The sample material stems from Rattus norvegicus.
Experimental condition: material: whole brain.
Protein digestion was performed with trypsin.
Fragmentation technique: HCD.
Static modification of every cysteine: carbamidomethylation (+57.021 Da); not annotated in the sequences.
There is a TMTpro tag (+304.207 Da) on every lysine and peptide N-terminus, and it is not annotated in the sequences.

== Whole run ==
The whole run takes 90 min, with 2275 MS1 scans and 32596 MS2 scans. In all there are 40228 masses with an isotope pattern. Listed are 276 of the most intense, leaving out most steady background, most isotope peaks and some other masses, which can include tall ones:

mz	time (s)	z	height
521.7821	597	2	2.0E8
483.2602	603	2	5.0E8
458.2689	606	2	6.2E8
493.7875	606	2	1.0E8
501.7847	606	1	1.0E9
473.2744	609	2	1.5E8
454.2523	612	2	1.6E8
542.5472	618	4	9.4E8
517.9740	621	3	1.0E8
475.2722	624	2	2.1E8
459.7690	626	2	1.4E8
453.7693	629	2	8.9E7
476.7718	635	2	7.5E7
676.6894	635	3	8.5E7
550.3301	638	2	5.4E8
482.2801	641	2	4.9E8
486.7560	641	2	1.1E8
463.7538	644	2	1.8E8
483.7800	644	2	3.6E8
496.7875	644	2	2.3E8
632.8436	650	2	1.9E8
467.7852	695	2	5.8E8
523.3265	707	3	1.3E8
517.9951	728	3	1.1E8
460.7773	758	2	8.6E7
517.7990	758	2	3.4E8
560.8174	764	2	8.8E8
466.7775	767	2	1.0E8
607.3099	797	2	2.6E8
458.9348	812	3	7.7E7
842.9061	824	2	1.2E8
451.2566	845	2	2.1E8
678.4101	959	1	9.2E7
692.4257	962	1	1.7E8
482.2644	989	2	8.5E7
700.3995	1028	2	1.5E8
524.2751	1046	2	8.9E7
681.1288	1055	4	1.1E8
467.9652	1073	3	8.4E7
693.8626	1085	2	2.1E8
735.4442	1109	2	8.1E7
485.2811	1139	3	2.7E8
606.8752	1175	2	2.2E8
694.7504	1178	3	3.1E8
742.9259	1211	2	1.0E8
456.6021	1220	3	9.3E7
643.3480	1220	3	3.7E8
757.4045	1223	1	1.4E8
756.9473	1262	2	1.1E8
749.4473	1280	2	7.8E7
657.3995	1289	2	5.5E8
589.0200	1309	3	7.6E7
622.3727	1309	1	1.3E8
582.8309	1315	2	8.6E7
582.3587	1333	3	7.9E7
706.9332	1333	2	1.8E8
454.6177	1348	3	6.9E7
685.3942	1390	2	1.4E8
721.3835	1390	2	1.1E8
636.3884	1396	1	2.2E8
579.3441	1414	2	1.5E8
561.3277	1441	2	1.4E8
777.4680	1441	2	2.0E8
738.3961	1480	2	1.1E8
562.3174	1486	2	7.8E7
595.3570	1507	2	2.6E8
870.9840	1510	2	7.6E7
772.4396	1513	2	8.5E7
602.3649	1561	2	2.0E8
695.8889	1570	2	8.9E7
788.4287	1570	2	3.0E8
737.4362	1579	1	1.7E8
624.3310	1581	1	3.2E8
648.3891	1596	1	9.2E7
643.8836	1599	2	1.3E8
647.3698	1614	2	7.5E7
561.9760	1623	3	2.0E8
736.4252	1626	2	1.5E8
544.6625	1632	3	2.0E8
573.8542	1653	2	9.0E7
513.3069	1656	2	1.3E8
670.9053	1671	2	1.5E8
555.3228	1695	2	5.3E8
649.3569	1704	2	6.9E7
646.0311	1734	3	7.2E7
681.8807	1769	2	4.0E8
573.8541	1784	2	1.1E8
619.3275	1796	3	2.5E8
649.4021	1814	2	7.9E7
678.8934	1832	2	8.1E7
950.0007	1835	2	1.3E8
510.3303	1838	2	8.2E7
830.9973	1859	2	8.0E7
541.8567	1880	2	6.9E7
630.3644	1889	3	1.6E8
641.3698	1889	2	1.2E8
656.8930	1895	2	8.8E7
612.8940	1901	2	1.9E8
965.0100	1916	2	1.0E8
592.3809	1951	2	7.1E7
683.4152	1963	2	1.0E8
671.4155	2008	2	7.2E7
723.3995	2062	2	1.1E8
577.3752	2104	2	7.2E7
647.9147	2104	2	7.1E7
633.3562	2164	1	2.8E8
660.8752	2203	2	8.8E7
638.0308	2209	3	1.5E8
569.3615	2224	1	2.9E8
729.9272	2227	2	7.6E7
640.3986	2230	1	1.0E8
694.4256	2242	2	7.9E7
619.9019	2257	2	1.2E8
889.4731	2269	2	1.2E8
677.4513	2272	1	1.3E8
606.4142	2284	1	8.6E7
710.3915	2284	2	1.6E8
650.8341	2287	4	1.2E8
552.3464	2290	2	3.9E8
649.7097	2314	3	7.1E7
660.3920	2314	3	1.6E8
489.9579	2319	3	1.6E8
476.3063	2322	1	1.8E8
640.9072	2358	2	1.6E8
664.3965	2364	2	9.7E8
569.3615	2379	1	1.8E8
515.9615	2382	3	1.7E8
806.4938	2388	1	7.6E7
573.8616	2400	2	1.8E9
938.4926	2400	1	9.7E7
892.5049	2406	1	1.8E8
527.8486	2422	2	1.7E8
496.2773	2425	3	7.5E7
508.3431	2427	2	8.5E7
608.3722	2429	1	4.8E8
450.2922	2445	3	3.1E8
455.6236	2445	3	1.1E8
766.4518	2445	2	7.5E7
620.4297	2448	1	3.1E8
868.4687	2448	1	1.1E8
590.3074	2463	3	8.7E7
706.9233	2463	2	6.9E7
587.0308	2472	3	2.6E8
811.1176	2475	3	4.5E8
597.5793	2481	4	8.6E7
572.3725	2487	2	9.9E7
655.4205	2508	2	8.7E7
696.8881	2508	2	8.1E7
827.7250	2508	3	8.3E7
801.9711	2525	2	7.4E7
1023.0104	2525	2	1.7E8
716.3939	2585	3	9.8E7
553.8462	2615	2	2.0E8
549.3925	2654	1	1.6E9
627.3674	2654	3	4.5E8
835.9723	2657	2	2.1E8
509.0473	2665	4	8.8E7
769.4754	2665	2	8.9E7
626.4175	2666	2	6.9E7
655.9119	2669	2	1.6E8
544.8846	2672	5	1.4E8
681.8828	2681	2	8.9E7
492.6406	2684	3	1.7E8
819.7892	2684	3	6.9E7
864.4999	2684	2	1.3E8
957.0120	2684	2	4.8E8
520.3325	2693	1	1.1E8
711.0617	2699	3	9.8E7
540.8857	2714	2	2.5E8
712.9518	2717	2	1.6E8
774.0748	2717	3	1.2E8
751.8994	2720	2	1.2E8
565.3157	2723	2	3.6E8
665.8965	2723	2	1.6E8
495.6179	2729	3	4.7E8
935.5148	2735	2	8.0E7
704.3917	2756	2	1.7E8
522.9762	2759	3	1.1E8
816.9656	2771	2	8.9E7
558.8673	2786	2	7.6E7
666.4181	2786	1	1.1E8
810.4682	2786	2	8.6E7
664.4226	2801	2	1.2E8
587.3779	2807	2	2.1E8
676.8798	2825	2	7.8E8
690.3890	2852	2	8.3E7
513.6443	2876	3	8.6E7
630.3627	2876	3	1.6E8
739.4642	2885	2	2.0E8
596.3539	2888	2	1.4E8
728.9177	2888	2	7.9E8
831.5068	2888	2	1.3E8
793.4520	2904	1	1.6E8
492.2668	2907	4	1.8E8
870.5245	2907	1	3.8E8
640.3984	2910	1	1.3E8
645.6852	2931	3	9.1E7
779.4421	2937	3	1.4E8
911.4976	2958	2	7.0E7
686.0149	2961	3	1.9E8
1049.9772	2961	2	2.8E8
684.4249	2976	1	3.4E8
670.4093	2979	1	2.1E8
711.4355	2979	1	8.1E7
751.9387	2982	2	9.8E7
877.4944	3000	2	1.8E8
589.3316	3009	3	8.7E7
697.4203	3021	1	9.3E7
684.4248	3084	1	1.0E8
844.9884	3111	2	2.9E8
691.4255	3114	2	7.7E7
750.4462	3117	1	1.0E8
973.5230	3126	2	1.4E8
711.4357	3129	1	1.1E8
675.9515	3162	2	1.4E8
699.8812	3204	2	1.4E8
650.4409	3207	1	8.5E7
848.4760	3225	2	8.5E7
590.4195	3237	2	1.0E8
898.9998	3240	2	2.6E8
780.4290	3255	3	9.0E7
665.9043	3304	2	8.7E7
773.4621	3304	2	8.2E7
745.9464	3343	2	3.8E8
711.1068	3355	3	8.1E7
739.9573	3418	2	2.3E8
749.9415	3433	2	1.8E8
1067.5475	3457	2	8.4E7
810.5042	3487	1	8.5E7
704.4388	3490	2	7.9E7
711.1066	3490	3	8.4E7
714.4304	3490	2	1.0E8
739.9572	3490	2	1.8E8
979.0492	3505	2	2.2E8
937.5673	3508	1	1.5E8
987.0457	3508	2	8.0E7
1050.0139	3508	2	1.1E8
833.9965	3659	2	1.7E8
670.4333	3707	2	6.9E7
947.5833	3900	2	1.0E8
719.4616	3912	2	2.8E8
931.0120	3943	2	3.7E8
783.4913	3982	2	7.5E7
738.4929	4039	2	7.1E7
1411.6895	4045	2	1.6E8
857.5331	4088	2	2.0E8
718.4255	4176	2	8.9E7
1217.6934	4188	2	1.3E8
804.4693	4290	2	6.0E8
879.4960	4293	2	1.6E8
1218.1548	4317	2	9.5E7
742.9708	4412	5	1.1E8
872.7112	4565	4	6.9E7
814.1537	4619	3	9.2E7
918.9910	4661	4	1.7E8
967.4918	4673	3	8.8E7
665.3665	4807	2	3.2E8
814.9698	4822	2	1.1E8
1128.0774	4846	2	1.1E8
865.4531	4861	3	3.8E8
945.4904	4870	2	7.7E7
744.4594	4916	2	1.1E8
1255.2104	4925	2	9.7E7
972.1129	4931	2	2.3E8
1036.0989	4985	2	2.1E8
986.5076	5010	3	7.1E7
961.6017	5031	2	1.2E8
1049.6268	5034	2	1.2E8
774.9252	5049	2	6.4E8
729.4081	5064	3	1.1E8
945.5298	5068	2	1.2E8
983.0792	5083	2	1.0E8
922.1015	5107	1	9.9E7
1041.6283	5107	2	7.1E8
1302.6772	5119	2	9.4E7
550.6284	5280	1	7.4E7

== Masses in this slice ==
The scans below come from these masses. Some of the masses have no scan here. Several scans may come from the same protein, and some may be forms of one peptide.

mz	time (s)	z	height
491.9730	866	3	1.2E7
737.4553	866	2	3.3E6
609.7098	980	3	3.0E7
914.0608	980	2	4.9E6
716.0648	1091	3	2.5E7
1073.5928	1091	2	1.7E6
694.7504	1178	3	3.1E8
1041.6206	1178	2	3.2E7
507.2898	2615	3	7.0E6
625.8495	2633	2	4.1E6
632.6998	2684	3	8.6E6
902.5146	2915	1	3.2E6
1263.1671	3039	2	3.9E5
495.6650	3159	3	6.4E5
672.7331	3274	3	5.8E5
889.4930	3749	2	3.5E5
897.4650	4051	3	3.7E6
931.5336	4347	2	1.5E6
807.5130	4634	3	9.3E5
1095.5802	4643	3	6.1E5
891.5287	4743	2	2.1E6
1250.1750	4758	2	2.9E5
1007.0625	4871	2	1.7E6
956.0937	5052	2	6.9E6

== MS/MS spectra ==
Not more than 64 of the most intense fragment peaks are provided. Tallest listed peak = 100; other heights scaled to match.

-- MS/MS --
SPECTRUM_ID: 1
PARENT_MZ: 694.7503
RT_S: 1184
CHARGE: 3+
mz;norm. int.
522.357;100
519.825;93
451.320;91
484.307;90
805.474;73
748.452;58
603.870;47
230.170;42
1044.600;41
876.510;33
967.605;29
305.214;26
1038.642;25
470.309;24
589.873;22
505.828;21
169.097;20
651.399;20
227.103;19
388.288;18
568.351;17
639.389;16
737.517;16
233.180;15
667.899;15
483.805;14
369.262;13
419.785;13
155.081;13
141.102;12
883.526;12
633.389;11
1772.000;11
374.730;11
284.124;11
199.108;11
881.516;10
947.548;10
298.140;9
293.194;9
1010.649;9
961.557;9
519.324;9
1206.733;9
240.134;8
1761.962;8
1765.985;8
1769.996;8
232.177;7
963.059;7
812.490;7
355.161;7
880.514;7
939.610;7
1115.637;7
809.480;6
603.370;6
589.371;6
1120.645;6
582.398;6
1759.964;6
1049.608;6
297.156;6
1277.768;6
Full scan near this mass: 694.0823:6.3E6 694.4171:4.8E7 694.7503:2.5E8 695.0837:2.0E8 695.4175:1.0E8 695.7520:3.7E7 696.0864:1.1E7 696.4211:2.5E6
Annotated peaks: 141.102 is internal-AP-CO | 155.081 is internal-GP | 169.097 is internal-AP | 199.108 is internal-PE-CO | 227.103 is internal-PE | 240.134 is internal-APA | 284.124 is internal-GPE | 297.156 is internal-PAAG | 298.140 is internal-EAP | 305.214 is tag ion | 355.161 is internal-AGPE | 369.262 is b1++ | 374.730 is y4++ | 419.785 is b2++ | 451.320 is y1+ | 484.307 is b3++ | 519.825 is b4++ | 522.357 is y2+ | 568.351 is b5++ | 603.870 is b6++ | 633.389 is y3-H2O+ | 639.389 is b7++ | 651.399 is y3+ | 667.899 is b8++ | 737.517 is b1+ | 748.452 is y4+ | 805.474 is y5+ | 876.510 is y6+ | 939.610 is a3+ | 947.548 is y7+ | 967.605 is b3+ | 1010.649 is a4+ | 1038.642 is b4+ | 1044.600 is y8+ | 1115.637 is y9+ | 1206.733 is b6+ | 1277.768 is b7+
Leading candidate: KTEAPAAGPEAK
Reliability: confident

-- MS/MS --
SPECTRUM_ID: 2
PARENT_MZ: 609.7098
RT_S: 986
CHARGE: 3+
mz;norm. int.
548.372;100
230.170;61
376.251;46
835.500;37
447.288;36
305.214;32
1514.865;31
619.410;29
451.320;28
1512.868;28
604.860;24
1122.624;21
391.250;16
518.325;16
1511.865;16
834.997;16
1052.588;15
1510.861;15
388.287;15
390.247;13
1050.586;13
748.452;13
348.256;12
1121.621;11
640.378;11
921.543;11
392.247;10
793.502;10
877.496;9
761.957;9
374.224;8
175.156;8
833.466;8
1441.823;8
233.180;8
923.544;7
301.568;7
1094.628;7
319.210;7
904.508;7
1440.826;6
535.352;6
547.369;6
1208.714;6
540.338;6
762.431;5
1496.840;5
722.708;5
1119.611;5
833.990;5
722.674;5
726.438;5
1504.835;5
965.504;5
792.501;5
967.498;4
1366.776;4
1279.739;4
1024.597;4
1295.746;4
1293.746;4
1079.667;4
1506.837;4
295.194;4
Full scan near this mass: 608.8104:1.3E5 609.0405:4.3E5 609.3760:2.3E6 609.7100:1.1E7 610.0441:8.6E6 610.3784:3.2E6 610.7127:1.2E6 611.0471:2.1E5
Annotated peaks: 305.214 is tag ion | 348.256 is a1+ | 376.251 is b1+ | 447.288 is b2+ | 451.320 is y1+ | 518.325 is b3+ | 540.338 is b5++ | 548.372 is y2+ | 604.860 is b6++ | 619.410 is y3+ | 640.378 is b7++ | 726.438 is y8++ | 748.452 is y4+ | 762.431 is internal-AKEE | 877.496 is y5+ | 1079.667 is b5+ | 1208.714 is b6+ | 1279.739 is b7+
Leading candidate: AAAKEEAPK
Reliability: confident

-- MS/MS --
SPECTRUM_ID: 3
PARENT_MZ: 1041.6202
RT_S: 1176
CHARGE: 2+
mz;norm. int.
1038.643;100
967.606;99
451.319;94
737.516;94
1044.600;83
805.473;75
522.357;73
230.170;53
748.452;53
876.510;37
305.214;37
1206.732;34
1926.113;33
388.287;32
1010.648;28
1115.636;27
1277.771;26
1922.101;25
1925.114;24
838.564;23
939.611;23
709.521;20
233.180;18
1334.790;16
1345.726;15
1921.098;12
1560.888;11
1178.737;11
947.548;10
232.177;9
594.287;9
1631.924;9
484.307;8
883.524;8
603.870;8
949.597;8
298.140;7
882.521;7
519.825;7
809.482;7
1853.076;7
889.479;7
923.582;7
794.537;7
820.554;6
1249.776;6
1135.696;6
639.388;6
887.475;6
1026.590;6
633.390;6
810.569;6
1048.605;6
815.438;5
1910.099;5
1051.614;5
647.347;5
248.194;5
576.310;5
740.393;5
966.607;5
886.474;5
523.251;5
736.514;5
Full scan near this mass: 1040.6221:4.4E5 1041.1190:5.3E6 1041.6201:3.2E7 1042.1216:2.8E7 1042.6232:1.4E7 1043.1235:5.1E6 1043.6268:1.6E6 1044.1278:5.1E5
The same neutral mass as scan 1, at another charge and at about the same time. Recurring here: scan 1's y1+, y2+, y4+, y5+, y6+, y7+, y8+ and y9+.
Annotated peaks: 298.140 is internal-EAP | 305.214 is tag ion | 451.319 is y1+ | 522.357 is y2+ | 523.251 is internal-PAAGPE | 603.870 is b6++ | 633.390 is y3-H2O+ | 639.388 is b7++ | 709.521 is a1+ | 737.516 is b1+ | 748.452 is y4+ | 805.473 is y5+ | 810.569 is a2+ | 820.554 is b2-H2O+ | 838.564 is b2+ | 876.510 is y6+ | 939.611 is a3+ | 947.548 is y7+ | 949.597 is b3-H2O+ | 967.606 is b3+ | 1010.648 is a4+ | 1026.590 is y8-H2O+ | 1038.643 is b4+ | 1044.600 is y8+ | 1115.636 is y9+ | 1135.696 is b5+ | 1178.737 is a6+ | 1206.732 is b6+ | 1249.776 is a7+ | 1277.771 is b7+ | 1334.790 is b8+ | 1345.726 is y11+ | 1560.888 is b10+ | 1631.924 is b11+
Leading candidate: KTEAPAAGPEAK
Reliability: confident

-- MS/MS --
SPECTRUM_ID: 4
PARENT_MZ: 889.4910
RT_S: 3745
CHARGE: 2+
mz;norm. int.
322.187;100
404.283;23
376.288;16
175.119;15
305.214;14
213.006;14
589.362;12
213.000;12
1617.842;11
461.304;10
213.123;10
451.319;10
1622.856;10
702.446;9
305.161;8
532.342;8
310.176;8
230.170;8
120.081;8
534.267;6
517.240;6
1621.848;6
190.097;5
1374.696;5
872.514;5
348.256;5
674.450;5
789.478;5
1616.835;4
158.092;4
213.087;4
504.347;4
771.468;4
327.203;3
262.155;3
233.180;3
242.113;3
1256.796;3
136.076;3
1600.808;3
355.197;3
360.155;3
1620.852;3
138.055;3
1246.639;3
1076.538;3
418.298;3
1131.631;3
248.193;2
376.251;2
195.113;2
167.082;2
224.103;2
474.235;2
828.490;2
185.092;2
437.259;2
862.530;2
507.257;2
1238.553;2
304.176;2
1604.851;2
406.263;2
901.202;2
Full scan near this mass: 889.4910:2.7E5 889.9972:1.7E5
Annotated peaks: 120.081 is imm(F) | 158.092 is y1-NH3+ | 167.082 is internal-PS-H2O | 175.119 is y1+ | 185.092 is internal-PS | 213.087 is internal-PD | 224.103 is internal-PSG-H2O | 242.113 is internal-PSG | 304.176 is y2-H2O+ | 305.161 is y2-NH3+ | 305.214 is tag ion | 322.187 is y2+ | 355.197 is internal-PSGI | 360.155 is internal-PDF | 376.288 is a1+ | 404.283 is b1+ | 461.304 is b2+ | 504.347 is a3+ | 517.240 is y4-NH3+ | 532.342 is b3+ | 534.267 is y4+ | 589.362 is b4+ | 674.450 is a5+ | 702.446 is b5+ | 771.468 is b6-H2O+ | 789.478 is b6+ | 872.514 is b7-H2O+ | 1076.538 is y10+ | 1131.631 is b10+ | 1246.639 is y12+ | 1374.696 is y14+
Leading candidate: VGAGISTPSGIPDFR
Reliability: confident

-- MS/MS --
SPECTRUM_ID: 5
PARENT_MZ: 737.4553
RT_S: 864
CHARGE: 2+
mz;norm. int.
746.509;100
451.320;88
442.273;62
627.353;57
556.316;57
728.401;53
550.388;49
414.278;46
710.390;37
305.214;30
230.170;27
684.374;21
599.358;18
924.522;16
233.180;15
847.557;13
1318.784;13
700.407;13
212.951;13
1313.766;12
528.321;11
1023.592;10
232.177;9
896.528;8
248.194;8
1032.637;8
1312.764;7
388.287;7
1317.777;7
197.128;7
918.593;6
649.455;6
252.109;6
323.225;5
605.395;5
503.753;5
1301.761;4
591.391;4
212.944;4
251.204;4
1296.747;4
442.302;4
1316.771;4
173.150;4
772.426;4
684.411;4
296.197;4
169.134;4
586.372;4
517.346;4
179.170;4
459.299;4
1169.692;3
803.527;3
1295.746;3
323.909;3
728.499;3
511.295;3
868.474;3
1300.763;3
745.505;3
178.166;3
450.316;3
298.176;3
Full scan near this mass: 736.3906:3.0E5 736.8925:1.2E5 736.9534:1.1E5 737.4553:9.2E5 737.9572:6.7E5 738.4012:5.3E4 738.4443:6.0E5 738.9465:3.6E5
Annotated peaks: 169.134 is internal-PV-CO | 197.128 is internal-PV | 296.197 is internal-PVV | 298.176 is internal-TPV | 305.214 is tag ion | 414.278 is a1+ | 442.273 is b1+ | 451.320 is y1+ | 528.321 is a2+ | 550.388 is y2+ | 556.316 is b2+ | 599.358 is a3+ | 627.353 is b3+ | 649.455 is y3+ | 700.407 is a4+ | 710.390 is b4-H2O+ | 728.401 is b4+ | 728.499 is y4-H2O+ | 746.509 is y4+ | 847.557 is y5+ | 896.528 is a6+ | 918.593 is y6+ | 924.522 is b6+ | 1023.592 is b7+ | 1032.637 is y7+
Leading candidate: HNATPVVK
Reliability: confident

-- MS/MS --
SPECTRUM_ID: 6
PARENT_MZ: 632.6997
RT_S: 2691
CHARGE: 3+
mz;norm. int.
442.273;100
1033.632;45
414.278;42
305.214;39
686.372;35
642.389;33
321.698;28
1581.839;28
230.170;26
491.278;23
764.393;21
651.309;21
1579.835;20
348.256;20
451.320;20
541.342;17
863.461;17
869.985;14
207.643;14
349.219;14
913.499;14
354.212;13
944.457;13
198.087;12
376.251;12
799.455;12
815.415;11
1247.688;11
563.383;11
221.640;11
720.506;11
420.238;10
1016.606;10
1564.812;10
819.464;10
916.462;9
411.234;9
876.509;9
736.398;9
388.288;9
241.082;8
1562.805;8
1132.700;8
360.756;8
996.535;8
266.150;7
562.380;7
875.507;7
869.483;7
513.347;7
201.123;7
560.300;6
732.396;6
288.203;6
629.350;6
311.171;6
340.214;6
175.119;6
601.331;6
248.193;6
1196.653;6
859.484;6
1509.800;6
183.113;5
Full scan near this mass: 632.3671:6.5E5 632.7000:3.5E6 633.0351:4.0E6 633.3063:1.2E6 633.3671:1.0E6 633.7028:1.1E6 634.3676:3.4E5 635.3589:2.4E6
Annotated peaks: 305.214 is tag ion | 348.256 is a1+ | 360.756 is y3++ | 376.251 is b1+ | 451.320 is y1+ | 491.278 is b2+ | 651.309 is b3+ | 720.506 is y3+ | 736.398 is a4+ | 764.393 is b4+ | 863.461 is b5+ | 1016.606 is y6-NH3+ | 1033.632 is y6+ | 1132.700 is y7+
Leading candidate: ADCLVPSEIRK
Reliability: confident

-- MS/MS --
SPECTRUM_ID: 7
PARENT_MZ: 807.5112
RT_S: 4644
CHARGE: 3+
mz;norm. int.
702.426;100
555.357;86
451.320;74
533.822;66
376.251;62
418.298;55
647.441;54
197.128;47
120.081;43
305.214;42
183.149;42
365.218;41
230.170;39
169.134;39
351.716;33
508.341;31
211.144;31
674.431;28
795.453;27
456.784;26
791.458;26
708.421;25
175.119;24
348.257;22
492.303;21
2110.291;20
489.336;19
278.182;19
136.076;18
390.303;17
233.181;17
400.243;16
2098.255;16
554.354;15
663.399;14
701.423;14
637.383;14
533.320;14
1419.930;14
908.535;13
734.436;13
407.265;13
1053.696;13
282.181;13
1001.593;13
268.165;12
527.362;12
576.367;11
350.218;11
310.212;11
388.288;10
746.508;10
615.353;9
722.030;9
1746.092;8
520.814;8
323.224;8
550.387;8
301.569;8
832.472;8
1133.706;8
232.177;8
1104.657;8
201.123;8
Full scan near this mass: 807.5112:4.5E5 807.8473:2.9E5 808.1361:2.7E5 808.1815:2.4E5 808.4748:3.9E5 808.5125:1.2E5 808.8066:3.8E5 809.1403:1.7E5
Annotated peaks: 268.165 is internal-GPI | 305.214 is tag ion | 310.212 is internal-PIV | 348.257 is a1+ | 365.218 is internal-GPIP | 376.251 is b1+ | 407.265 is internal-PPIV | 451.320 is y1+ | 489.336 is b2+ | 550.387 is y2+ | 576.367 is b3+ | 647.441 is y3+ | 663.399 is b4+ | 674.431 is internal-PIPIRP | 734.436 is b5+ | 746.508 is y4+ | 791.458 is b6+ | 1001.593 is b8+ | 1053.696 is y7+ | 1419.930 is y10+
Leading candidate: ALSSAGPIPIRPPIVPVK
Reliability: confident

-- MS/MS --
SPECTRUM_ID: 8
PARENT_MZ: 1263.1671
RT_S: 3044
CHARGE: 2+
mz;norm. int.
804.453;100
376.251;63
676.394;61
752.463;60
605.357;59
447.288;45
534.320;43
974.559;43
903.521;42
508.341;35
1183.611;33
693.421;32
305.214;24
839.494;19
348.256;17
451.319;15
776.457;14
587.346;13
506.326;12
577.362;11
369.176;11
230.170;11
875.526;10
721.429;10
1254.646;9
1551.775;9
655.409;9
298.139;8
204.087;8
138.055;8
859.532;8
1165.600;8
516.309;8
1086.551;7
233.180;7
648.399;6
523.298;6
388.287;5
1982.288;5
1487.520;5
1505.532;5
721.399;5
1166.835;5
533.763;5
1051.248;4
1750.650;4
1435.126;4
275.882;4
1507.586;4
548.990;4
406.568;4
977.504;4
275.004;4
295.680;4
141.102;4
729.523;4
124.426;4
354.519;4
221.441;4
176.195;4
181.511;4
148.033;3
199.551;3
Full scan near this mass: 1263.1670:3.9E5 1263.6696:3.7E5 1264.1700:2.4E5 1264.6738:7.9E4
Annotated peaks: 298.139 is internal-PAE | 305.214 is tag ion | 348.256 is a1+ | 369.176 is internal-APAE | 376.251 is b1+ | 447.288 is b2+ | 451.319 is y1+ | 506.326 is a3+ | 508.341 is y2+ | 516.309 is b3-H2O+ | 534.320 is b3+ | 577.362 is a4+ | 587.346 is b4-H2O+ | 605.357 is b4+ | 648.399 is a5+ | 655.409 is y3+ | 676.394 is b5+ | 752.463 is y4+ | 776.457 is a6+ | 804.453 is b6+ | 839.494 is y5+ | 875.526 is a7+ | 903.521 is b7+ | 974.559 is b8+ | 1086.551 is y7+ | 1165.600 is y8-H2O+ | 1183.611 is y8+ | 1254.646 is y9+ | 1551.775 is y12+
Leading candidate: AASAAQVAPAEAPSCSPFGK
Reliability: confident

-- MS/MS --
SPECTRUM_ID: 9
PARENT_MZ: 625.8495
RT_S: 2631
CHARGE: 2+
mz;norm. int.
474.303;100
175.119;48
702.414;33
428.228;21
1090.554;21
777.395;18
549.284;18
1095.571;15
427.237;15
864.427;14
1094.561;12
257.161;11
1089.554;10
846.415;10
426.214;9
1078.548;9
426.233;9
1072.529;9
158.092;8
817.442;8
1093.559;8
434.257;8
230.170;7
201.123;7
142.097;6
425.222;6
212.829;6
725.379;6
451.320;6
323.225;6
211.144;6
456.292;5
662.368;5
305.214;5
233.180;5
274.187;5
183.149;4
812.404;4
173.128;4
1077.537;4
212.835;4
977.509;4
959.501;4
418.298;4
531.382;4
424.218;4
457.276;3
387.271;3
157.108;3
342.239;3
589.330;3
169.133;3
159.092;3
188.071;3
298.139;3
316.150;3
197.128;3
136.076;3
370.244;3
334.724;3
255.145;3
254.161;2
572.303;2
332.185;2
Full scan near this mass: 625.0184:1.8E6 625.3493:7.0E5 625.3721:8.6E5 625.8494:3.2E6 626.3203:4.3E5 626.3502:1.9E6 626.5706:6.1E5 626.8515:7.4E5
Annotated peaks: 157.108 is y1-H2O+ | 158.092 is y1-NH3+ | 173.128 is internal-SL-CO | 175.119 is y1+ | 201.123 is internal-SL | 257.161 is y2-NH3+ | 274.187 is y2+ | 298.139 is internal-LDS-H2O | 305.214 is tag ion | 316.150 is internal-LDS | 370.244 is y3-NH3+ | 387.271 is y3+ | 434.257 is b1+ | 456.292 is y4-H2O+ | 457.276 is y4-NH3+ | 474.303 is y4+ | 549.284 is b2+ | 572.303 is y5-NH3+ | 589.330 is y5+ | 662.368 is b3+ | 702.414 is y6+ | 777.395 is b4+ | 817.442 is y7+ | 846.415 is b5-H2O+ | 864.427 is b5+ | 959.501 is b6-H2O+ | 977.509 is b6+
Leading candidate: EDLDSLVR
Reliability: confident

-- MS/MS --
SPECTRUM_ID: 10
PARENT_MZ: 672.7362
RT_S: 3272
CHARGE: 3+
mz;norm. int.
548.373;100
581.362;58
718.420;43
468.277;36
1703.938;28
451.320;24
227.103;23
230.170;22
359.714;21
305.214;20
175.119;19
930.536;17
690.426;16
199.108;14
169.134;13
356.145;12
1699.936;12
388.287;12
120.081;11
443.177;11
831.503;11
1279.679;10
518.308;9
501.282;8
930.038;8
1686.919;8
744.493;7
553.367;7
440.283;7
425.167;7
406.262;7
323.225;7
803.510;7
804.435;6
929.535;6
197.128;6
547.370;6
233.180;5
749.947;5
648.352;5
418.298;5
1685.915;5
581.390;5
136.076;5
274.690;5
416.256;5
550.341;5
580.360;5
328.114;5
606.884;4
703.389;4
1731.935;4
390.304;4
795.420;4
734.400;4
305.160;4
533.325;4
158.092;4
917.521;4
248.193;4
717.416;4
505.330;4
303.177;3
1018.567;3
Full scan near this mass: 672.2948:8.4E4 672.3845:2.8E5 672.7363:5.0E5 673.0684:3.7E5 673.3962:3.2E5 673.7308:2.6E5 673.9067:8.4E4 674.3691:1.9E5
Annotated peaks: 120.081 is imm(F) | 158.092 is y1-NH3+ | 175.119 is y1+ | 305.160 is y2-NH3+ | 305.214 is tag ion | 501.282 is y4-NH3+ | 518.308 is y4+ | 550.341 is b5++ | 606.884 is b6++ | 703.389 is y6+ | 749.947 is b9++ | 804.435 is y7+ | 917.521 is y8+ | 1018.567 is y9+ | 1279.679 is y12+
Leading candidate: KGGFTLTGQPVFR
Reliability: probable

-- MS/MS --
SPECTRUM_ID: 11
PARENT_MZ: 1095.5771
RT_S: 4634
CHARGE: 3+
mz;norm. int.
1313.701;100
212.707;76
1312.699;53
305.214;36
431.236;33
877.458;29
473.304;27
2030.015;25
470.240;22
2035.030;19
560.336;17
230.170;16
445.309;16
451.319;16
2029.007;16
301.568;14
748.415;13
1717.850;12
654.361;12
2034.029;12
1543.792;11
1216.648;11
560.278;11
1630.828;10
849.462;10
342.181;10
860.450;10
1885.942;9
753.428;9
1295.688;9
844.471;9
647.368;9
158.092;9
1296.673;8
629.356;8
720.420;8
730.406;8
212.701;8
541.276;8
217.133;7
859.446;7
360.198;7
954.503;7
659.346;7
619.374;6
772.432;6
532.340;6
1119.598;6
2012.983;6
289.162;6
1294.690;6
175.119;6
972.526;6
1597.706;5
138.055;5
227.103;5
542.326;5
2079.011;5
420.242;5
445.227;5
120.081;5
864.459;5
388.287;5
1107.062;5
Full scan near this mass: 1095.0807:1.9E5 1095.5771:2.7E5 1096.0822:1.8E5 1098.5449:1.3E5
Annotated peaks: 120.081 is imm(F) | 158.092 is y1-NH3+ | 175.119 is y1+ | 289.162 is y3+ | 305.214 is tag ion | 342.181 is internal-PPF | 360.198 is y4+ | 431.236 is y5+ | 470.240 is internal-PPFQ | 541.276 is internal-PPFQA | 560.278 is y6+ | 654.361 is internal-PPFQAL | 659.346 is y7+ | 772.432 is y8+ | 954.503 is y10-NH3+ | 1294.690 is y13-H2O+ | 1295.688 is y13-H2O+ iso1 | 1312.699 is y13+
Leading candidate: ESELEALAPRPASSTEPPFQALVEAAGGR
Reliability: probable

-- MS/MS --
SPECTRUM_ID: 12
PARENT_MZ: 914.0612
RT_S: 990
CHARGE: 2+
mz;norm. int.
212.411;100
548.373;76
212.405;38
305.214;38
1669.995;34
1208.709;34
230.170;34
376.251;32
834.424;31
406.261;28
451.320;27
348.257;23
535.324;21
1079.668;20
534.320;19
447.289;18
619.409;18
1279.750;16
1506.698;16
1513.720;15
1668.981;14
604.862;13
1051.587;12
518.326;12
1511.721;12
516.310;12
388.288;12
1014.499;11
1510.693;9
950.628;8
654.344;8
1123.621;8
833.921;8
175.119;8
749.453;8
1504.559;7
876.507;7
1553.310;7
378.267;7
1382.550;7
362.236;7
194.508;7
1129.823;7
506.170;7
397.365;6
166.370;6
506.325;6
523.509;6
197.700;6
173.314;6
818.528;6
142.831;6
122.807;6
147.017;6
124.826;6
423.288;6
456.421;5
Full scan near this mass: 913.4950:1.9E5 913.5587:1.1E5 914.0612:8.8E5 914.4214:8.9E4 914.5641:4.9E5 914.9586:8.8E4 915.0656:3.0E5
The same neutral mass as scan 2, at another charge and at about the same time. Recurring here: that scan's b3+, b5+, b6+, b6++, b7+, y1+, y2+ and y3+.
Annotated peaks: 305.214 is tag ion | 348.257 is a1+ | 376.251 is b1+ | 447.289 is b2+ | 451.320 is y1+ | 518.326 is b3+ | 548.373 is y2+ | 604.862 is b6++ | 619.409 is y3+ | 950.628 is b4+ | 1079.668 is b5+ | 1208.709 is b6+ | 1279.750 is b7+
Leading candidate: AAAKEEAPK
Reliability: confident

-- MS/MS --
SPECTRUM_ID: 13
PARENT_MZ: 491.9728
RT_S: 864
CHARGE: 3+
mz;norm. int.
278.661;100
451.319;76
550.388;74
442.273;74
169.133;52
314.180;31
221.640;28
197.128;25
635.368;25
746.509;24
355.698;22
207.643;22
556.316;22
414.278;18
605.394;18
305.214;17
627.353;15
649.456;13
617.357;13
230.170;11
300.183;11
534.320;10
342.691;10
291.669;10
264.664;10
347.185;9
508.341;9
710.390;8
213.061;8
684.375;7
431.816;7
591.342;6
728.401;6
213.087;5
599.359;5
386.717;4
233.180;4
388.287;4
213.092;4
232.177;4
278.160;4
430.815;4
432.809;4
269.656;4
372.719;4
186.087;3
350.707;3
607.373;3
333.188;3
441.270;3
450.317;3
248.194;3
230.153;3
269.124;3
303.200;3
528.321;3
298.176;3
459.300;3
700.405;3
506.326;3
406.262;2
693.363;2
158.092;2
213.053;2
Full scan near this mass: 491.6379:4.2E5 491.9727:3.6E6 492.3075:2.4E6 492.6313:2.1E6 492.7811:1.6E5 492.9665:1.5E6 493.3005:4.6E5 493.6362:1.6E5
Same neutral mass as scan 5, in a different charge state and at about the same time. Recurring here: scan 5's b1+, b2+, b3+, b4+, y1+, y2+, y3+ and y4+.
Annotated peaks: 158.092 is internal-NA-CO | 169.133 is internal-PV-CO | 186.087 is internal-NA | 197.128 is internal-PV | 221.640 is b1++ | 269.656 is b2-H2O++ | 278.661 is b2++ | 298.176 is internal-TPV | 305.214 is tag ion | 314.180 is b3++ | 355.698 is b4-H2O++ | 414.278 is a1+ | 442.273 is b1+ | 451.319 is y1+ | 528.321 is a2+ | 550.388 is y2+ | 556.316 is b2+ | 599.359 is a3+ | 627.353 is b3+ | 649.456 is y3+ | 700.405 is a4+ | 710.390 is b4-H2O+ | 728.401 is b4+ | 746.509 is y4+
Leading candidate: HNATPVVK
Reliability: confident

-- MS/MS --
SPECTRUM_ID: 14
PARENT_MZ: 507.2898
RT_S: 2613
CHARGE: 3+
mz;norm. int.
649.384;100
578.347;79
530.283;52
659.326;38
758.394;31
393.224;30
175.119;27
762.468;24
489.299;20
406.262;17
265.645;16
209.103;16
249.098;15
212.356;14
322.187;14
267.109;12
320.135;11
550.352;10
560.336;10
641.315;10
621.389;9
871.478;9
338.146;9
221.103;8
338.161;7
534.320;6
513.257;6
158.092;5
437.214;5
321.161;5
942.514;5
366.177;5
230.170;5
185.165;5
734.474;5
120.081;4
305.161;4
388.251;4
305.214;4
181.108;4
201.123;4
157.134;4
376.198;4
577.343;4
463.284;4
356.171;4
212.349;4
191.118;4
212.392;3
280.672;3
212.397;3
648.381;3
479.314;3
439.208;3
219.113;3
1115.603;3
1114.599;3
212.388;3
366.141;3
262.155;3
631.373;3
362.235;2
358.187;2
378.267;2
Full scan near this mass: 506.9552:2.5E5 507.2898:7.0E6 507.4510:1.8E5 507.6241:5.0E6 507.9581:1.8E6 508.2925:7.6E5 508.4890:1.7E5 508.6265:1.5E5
Annotated peaks: 120.081 is imm(F) | 158.092 is y1-NH3+ | 175.119 is y1+ | 181.108 is internal-HA-CO | 191.118 is internal-AF-CO | 209.103 is internal-HA | 219.113 is internal-AF | 249.098 is internal-EH-H2O | 265.645 is y4++ | 267.109 is internal-EH | 305.161 is y2-NH3+ | 305.214 is tag ion | 320.135 is internal-EHA-H2O | 321.161 is y5-H2O++ | 322.187 is y2+ | 338.146 is internal-EHA | 356.171 is internal-HAF | 366.177 is internal-VEH | 376.198 is y3-NH3+ | 378.267 is a1+ | 393.224 is y3+ | 406.262 is b1+ | 437.214 is internal-VEHA | 479.314 is a2+ | 489.299 is b2-H2O+ | 513.257 is y4-NH3+ | 530.283 is y4+ | 550.352 is a3+ | 560.336 is b3-H2O+ | 578.347 is b3+ | 621.389 is a4+ | 631.373 is b4-H2O+ | 641.315 is y5-H2O+ | 649.384 is b4+ | 659.326 is y5+ | 734.474 is a5+ | 758.394 is y6+ | 762.468 is b5+ | 871.478 is y7+ | 942.514 is y8+ | 1114.599 is y10+ | 1115.603 is y10+ iso1
Leading candidate: TTAALVEHAFR
Reliability: confident

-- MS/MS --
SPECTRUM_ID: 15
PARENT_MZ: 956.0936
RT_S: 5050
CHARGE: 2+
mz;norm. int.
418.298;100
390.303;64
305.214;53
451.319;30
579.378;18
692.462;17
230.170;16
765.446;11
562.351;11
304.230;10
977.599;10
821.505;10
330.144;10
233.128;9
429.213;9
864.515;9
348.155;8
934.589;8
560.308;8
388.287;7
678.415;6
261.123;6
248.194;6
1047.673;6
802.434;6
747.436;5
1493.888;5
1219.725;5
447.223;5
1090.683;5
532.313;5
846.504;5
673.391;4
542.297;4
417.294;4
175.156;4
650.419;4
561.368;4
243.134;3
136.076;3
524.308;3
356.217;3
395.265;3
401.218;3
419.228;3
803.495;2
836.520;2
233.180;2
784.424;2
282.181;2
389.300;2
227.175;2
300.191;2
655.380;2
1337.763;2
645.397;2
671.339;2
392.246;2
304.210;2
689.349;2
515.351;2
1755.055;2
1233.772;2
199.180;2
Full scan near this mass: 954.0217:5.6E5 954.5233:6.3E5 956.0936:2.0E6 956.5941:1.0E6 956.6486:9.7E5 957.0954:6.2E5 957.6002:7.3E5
Annotated peaks: 136.076 is imm(Y) | 199.180 is internal-LL-CO | 227.175 is internal-LL | 233.128 is internal-PY-CO | 243.134 is internal-LE | 261.123 is internal-PY | 282.181 is internal-SVL-H2O | 300.191 is internal-SVL | 305.214 is tag ion | 330.144 is internal-PYS-H2O | 348.155 is internal-PYS | 356.217 is internal-LLE | 390.303 is a1+ | 418.298 is b1+ | 447.223 is internal-PYSV | 451.319 is y1+ | 515.351 is b2+ | 560.308 is internal-PYSVL | 561.368 is y2-H2O+ | 562.351 is y2-NH3+ | 579.378 is y2+ | 650.419 is a3+ | 673.391 is internal-PYSVLL | 678.415 is b3+ | 692.462 is y3+ | 765.446 is b4+ | 803.495 is y4-H2O+ | 821.505 is y4+ | 836.520 is a5+ | 846.504 is b5-H2O+ | 864.515 is b5+ | 934.589 is y5+ | 977.599 is b6+ | 1047.673 is y6+ | 1090.683 is b7+ | 1219.725 is b8+ | 1233.772 is y8+ | 1493.888 is y10+
Leading candidate: LPYSVLLEIQK
Reliability: confident

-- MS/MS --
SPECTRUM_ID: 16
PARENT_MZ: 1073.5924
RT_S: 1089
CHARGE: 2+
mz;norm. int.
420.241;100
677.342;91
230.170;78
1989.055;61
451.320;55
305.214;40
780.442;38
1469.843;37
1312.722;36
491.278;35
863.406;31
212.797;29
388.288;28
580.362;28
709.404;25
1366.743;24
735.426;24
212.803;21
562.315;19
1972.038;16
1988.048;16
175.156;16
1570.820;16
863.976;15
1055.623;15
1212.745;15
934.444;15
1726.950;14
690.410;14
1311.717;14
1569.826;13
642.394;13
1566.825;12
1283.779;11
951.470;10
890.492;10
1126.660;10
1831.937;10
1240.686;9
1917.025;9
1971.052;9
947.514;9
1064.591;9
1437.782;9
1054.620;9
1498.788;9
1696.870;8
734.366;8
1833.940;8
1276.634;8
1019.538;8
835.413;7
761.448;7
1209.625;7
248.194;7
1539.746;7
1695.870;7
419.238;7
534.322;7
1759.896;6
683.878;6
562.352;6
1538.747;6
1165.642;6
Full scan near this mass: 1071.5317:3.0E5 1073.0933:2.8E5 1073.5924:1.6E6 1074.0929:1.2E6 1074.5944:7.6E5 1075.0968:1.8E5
Annotated peaks: 305.214 is tag ion | 420.241 is b1+ | 451.320 is y1+ | 491.278 is b2+ | 534.322 is a3+ | 562.315 is b3+ | 562.352 is y2-H2O+ | 580.362 is y2+ | 642.394 is y6++ | 677.342 is b4+ | 683.878 is b8++ | 690.410 is internal-GEAK | 709.404 is y3+ | 734.366 is b5+ | 735.426 is y8++ | 780.442 is y4+ | 835.413 is a6+ | 863.406 is b6+ | 863.976 is y11++ | 934.444 is b7+ | 1064.591 is prec-H2O++ | 1212.745 is y5+ | 1283.779 is y6+ | 1366.743 is b8+ | 1437.782 is b9+ | 1469.843 is y8+ | 1566.825 is b10+ | 1695.870 is b11+ | 1696.870 is b11+ iso1 | 1726.950 is y11+
Leading candidate: DAADGEAKAEEK
Reliability: confident

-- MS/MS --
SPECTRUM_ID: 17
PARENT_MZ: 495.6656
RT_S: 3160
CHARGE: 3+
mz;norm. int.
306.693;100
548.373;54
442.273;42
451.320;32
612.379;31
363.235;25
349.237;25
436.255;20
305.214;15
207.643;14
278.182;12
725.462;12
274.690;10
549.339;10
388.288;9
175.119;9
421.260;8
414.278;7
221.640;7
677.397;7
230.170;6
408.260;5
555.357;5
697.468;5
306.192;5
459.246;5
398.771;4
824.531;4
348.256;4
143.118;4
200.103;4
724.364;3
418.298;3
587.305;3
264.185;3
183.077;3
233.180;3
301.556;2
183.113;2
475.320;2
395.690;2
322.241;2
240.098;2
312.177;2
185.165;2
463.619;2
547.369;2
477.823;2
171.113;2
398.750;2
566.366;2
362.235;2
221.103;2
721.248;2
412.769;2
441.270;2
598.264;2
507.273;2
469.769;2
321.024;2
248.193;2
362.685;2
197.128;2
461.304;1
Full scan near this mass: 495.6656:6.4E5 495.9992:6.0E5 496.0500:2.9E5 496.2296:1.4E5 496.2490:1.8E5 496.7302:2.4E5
Annotated peaks: 143.118 is internal-IG-CO | 171.113 is internal-IG | 197.128 is internal-PV | 221.640 is b1++ | 278.182 is b2++ | 305.214 is tag ion | 306.693 is b3++ | 363.235 is b4++ | 414.278 is a1+ | 442.273 is b1+ | 451.320 is y1+ | 555.357 is b2+ | 612.379 is b3+ | 697.468 is a4+ | 725.462 is b4+
Leading candidate: HIGLIPVK
Reliability: possible
Could also be: HIGLIVPK - unlikely
The order of two neighbouring residues is in doubt.

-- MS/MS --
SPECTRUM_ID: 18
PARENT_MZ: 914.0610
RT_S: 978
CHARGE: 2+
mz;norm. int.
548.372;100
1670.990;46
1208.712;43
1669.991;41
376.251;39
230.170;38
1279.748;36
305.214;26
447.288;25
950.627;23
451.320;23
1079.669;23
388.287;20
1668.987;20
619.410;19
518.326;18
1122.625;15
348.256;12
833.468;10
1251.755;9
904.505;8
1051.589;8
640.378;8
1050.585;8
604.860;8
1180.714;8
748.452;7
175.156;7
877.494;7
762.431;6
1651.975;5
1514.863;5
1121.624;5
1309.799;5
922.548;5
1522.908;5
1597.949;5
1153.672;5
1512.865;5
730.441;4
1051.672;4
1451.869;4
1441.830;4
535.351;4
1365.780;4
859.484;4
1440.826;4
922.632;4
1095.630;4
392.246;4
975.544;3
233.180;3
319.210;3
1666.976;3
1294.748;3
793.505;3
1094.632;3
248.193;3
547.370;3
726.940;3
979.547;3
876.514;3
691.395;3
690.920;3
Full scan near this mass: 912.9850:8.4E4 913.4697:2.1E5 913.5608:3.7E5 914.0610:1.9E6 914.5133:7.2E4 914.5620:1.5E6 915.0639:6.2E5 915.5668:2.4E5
The same neutral mass as scan 2, at another charge and at about the same time. The peaks in common include that scan's b6++, b7+, b7++, y1+, y2+, y3+, y4+ and y5+.
Annotated peaks: 305.214 is tag ion | 348.256 is a1+ | 376.251 is b1+ | 447.288 is b2+ | 451.320 is y1+ | 518.326 is b3+ | 548.372 is y2+ | 604.860 is b6++ | 619.410 is y3+ | 640.378 is b7++ | 690.920 is y7++ | 691.395 is internal-KEE | 730.441 is y4-H2O+ | 748.452 is y4+ | 762.431 is internal-AKEE | 859.484 is y5-H2O+ | 877.494 is y5+ | 922.632 is a4+ | 950.627 is b4+ | 1051.672 is a5+ | 1079.669 is b5+ | 1180.714 is a6+ | 1208.712 is b6+ | 1251.755 is a7+ | 1279.748 is b7+ | 1309.799 is y6+ | 1451.869 is y8+
Leading candidate: AAAKEEAPK
Reliability: confident

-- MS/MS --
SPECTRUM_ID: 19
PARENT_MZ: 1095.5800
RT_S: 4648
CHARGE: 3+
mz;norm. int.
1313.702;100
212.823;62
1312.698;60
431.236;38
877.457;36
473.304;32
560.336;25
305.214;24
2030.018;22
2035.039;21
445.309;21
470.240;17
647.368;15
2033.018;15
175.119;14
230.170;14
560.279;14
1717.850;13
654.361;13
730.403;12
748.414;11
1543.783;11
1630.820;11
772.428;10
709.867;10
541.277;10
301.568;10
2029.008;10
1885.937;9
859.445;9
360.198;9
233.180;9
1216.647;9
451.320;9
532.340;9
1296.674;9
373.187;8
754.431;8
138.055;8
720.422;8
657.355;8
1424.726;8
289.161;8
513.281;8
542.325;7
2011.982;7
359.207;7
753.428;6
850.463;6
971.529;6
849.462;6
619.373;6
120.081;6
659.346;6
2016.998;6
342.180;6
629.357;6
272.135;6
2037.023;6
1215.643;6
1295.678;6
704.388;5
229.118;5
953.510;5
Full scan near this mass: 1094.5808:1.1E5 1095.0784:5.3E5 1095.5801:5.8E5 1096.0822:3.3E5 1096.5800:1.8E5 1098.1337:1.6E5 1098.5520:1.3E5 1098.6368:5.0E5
Same precursor as scan 11 and at about the same time. Recurring here: that scan's y1+, y3+, y4+, y5+, y6+, y7+, y8+ and y13+.
Annotated peaks: 120.081 is imm(F) | 175.119 is y1+ | 272.135 is y3-NH3+ | 289.161 is y3+ | 305.214 is tag ion | 342.180 is internal-PPF | 360.198 is y4+ | 373.187 is internal-PFQ | 431.236 is y5+ | 470.240 is internal-PPFQ | 541.277 is internal-PPFQA | 560.279 is y6+ | 654.361 is internal-PPFQAL | 659.346 is y7+ | 772.428 is y8+ | 953.510 is y10-H2O+ | 971.529 is y10+ | 1215.643 is y12+ | 1295.678 is y13-NH3+ | 1296.674 is y13-NH3+ iso1 | 1312.698 is y13+ | 1424.726 is y14-NH3+
Leading candidate: ESELEALAPRPASSTEPPFQALVEAAGGR
Reliability: probable

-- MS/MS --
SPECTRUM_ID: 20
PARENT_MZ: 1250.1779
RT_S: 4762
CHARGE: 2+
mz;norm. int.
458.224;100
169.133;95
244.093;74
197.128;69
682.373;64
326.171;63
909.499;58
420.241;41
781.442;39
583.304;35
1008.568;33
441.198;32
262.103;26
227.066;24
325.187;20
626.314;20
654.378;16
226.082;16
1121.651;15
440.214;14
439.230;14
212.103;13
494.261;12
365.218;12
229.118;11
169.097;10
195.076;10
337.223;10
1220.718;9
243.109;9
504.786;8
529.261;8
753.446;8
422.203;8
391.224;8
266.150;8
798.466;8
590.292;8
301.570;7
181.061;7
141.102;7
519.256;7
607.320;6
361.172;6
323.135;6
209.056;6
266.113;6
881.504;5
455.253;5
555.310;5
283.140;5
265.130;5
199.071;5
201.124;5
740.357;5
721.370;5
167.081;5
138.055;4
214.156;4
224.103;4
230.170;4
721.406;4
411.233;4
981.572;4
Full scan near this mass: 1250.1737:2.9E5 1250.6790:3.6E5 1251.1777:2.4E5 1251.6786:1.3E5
Annotated peaks: 141.102 is internal-PA-CO | 169.097 is internal-PA | 169.133 is internal-PV-CO | 197.128 is internal-PV | 201.124 is internal-VE-CO | 212.103 is internal-NP | 229.118 is internal-VE | 243.109 is internal-QN | 244.093 is y2-H2O+ | 262.103 is y2+ | 266.150 is internal-PAP | 283.140 is internal-NPA | 325.187 is internal-QPV | 326.171 is internal-PVE | 361.172 is y3+ | 365.218 is internal-PAPV | 420.241 is b1+ | 439.230 is internal-PVQN | 440.214 is y4-H2O+ | 441.198 is y4-NH3+ | 458.224 is y4+ | 494.261 is internal-PAPVE | 529.261 is y5+ | 555.310 is a2+ | 583.304 is b2+ | 607.320 is internal-PVQNPA | 626.314 is y6+ | 654.378 is a3+ | 682.373 is b3+ | 740.357 is y7+ | 753.446 is a4+ | 781.442 is b4+ | 881.504 is a5+ | 909.499 is b5+ | 1008.568 is b6+ | 1121.651 is b7+ | 1220.718 is b8+
Leading candidate: DYVVQVIVSQPVQNPAPVEN
Reliability: confident

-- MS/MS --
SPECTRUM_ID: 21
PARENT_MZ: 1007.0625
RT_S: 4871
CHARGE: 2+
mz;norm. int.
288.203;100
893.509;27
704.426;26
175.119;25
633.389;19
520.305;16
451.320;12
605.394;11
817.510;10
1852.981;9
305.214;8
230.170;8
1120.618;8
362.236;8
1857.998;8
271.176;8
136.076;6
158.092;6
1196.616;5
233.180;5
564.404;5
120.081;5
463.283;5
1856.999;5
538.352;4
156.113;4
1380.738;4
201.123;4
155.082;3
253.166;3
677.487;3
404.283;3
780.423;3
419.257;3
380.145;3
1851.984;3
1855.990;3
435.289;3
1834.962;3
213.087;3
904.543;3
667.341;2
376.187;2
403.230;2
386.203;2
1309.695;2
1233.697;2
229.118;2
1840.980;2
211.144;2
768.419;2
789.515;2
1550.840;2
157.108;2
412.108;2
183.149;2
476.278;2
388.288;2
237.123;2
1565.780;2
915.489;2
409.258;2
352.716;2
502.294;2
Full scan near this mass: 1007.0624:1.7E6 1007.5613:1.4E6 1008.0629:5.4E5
Annotated peaks: 136.076 is imm(Y) | 157.108 is y1-H2O+ | 158.092 is y1-NH3+ | 175.119 is y1+ | 201.123 is internal-IS | 229.118 is internal-DI | 271.176 is y2-NH3+ | 288.203 is y2+ | 305.214 is tag ion | 362.236 is b1+ | 380.145 is internal-TYD | 386.203 is y3-NH3+ | 403.230 is y3+ | 435.289 is a2+ | 463.283 is b2+ | 502.294 is b3-H2O+ | 520.305 is b3+ | 605.394 is a4+ | 633.389 is b4+ | 667.341 is y5+ | 704.426 is b5+ | 780.423 is y6+ | 789.515 is a6+ | 817.510 is b6+ | 893.509 is y7+ | 904.543 is b7+ | 1120.618 is b9+ | 1196.616 is y10+ | 1233.697 is b10+ | 1309.695 is y11+ | 1380.738 is y12+ | 1550.840 is y14+
Leading candidate: GTGIAISTDILTYDIR
Reliability: confident

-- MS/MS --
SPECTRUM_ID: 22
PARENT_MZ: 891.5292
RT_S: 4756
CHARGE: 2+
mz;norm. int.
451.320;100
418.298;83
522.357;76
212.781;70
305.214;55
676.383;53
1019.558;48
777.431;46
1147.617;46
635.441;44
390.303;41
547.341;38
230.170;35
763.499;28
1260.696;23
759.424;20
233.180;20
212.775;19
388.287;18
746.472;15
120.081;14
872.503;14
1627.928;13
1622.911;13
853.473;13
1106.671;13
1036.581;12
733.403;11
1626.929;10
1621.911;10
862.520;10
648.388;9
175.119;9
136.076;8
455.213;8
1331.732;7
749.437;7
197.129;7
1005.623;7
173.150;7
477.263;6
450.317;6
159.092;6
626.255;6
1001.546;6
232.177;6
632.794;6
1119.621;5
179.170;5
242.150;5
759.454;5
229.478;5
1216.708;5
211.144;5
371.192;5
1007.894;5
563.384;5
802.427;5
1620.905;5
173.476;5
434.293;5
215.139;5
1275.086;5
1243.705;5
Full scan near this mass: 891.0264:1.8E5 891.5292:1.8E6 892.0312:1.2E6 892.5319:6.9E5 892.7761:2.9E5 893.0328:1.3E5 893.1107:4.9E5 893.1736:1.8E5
Annotated peaks: 197.129 is internal-TL-H2O | 215.139 is internal-TL | 242.150 is internal-QL | 305.214 is tag ion | 371.192 is internal-LEQ | 390.303 is a1+ | 418.298 is b1+ | 434.293 is y1-NH3+ | 451.320 is y1+ | 522.357 is y2+ | 547.341 is b2+ | 635.441 is y3+ | 648.388 is a3+ | 676.383 is b3+ | 746.472 is y4-NH3+ | 749.437 is a4+ | 759.424 is b4-H2O+ | 763.499 is y4+ | 777.431 is b4+ | 872.503 is b5-H2O+ | 1001.546 is b6-H2O+ | 1005.623 is y6+ | 1019.558 is b6+ | 1106.671 is y7+ | 1119.621 is a7+ | 1147.617 is b7+ | 1260.696 is b8+ | 1331.732 is b9+
Leading candidate: LEETLEQLAK
Reliability: possible
Could also be: LEETIEQLAK - possible
Mass alone cannot separate the I and L versions.

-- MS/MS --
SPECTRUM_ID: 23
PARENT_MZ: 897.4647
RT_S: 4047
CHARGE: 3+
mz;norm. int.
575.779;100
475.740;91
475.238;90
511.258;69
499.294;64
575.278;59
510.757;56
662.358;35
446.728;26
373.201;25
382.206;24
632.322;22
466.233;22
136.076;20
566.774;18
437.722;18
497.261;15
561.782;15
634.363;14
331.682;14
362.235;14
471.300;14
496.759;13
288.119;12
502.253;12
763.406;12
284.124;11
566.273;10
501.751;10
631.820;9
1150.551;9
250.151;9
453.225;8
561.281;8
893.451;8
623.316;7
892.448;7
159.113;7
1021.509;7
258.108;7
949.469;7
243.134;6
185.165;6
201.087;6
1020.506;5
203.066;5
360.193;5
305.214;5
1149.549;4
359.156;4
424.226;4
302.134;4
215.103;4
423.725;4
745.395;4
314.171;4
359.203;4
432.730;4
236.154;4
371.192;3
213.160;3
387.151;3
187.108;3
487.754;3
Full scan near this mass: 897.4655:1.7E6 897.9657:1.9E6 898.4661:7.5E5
Annotated peaks: 305.214 is tag ion | 360.193 is y7++ | 1149.549 is b8+
Leading candidate: TDADQQVSILAVPAEEPGSFGVR
Reliability: possible
Could also be: NSSAPAFRTSLNFVETERGFR - unlikely
Different peptides fit this precursor.

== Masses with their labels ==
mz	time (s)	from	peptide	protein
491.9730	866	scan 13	HNATPVVK	Grm2
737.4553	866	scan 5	HNATPVVK	Grm2
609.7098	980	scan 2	AAAKEEAPK	Basp1
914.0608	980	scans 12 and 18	AAAKEEAPK	Basp1
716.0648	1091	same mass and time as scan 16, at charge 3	DAADGEAKAEEK	Basp1
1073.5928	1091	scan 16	DAADGEAKAEEK	Basp1
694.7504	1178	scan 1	KTEAPAAGPEAK	Basp1
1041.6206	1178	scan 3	KTEAPAAGPEAK	Basp1
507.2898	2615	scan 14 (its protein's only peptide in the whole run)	TTAALVEHAFR	Fam81a (rests on one peptide)
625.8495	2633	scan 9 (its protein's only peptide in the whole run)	EDLDSLVR	Dcxr (rests on one peptide)
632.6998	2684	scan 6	ADCLVPSEIRK	Septin5
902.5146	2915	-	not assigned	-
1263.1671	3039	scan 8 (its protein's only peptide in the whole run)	AASAAQVAPAEAPSCSPFGK	Mpp1 (rests on one peptide)
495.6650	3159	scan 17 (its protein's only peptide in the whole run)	HIGLIPVK (only a guess)	Ush1c, if the peptide is right (rests on one peptide)
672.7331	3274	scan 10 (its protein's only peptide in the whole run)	KGGFTLTGQPVFR	Na-Ca exchanger isoform NACA5 (Q78E94) (rests on one peptide)
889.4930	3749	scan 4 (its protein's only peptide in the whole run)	VGAGISTPSGIPDFR	Sirt3 (rests on one peptide)
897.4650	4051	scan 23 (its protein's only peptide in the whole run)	TDADQQVSILAVPAEEPGSFGVR (uncertain)	Chm, if the peptide is right (rests on one peptide)
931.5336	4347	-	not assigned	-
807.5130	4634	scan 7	ALSSAGPIPIRPPIVPVK	Mtss2
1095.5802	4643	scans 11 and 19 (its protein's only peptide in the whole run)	ESELEALAPRPASSTEPPFQALVEAAGGR	C9h2orf72 (rests on one peptide)
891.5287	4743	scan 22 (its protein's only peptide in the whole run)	LEETLEQLAK (I or L uncertain)	Osbp2 (rests on one peptide)
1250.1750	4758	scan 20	DYVVQVIVSQPVQNPAPVEN	Ubtd2
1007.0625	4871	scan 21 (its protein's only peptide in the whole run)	GTGIAISTDILTYDIR	Unc13c (rests on one peptide)
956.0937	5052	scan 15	LPYSVLLEIQK	Psat1

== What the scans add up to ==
- Scans 1, 2, 3, 12, 16 and 18: 3 peptides of Brain acid soluble protein 1 (Basp1, Q05175). These scans cover residues 61-72, 77-85 and 146-157 of its 220 residues.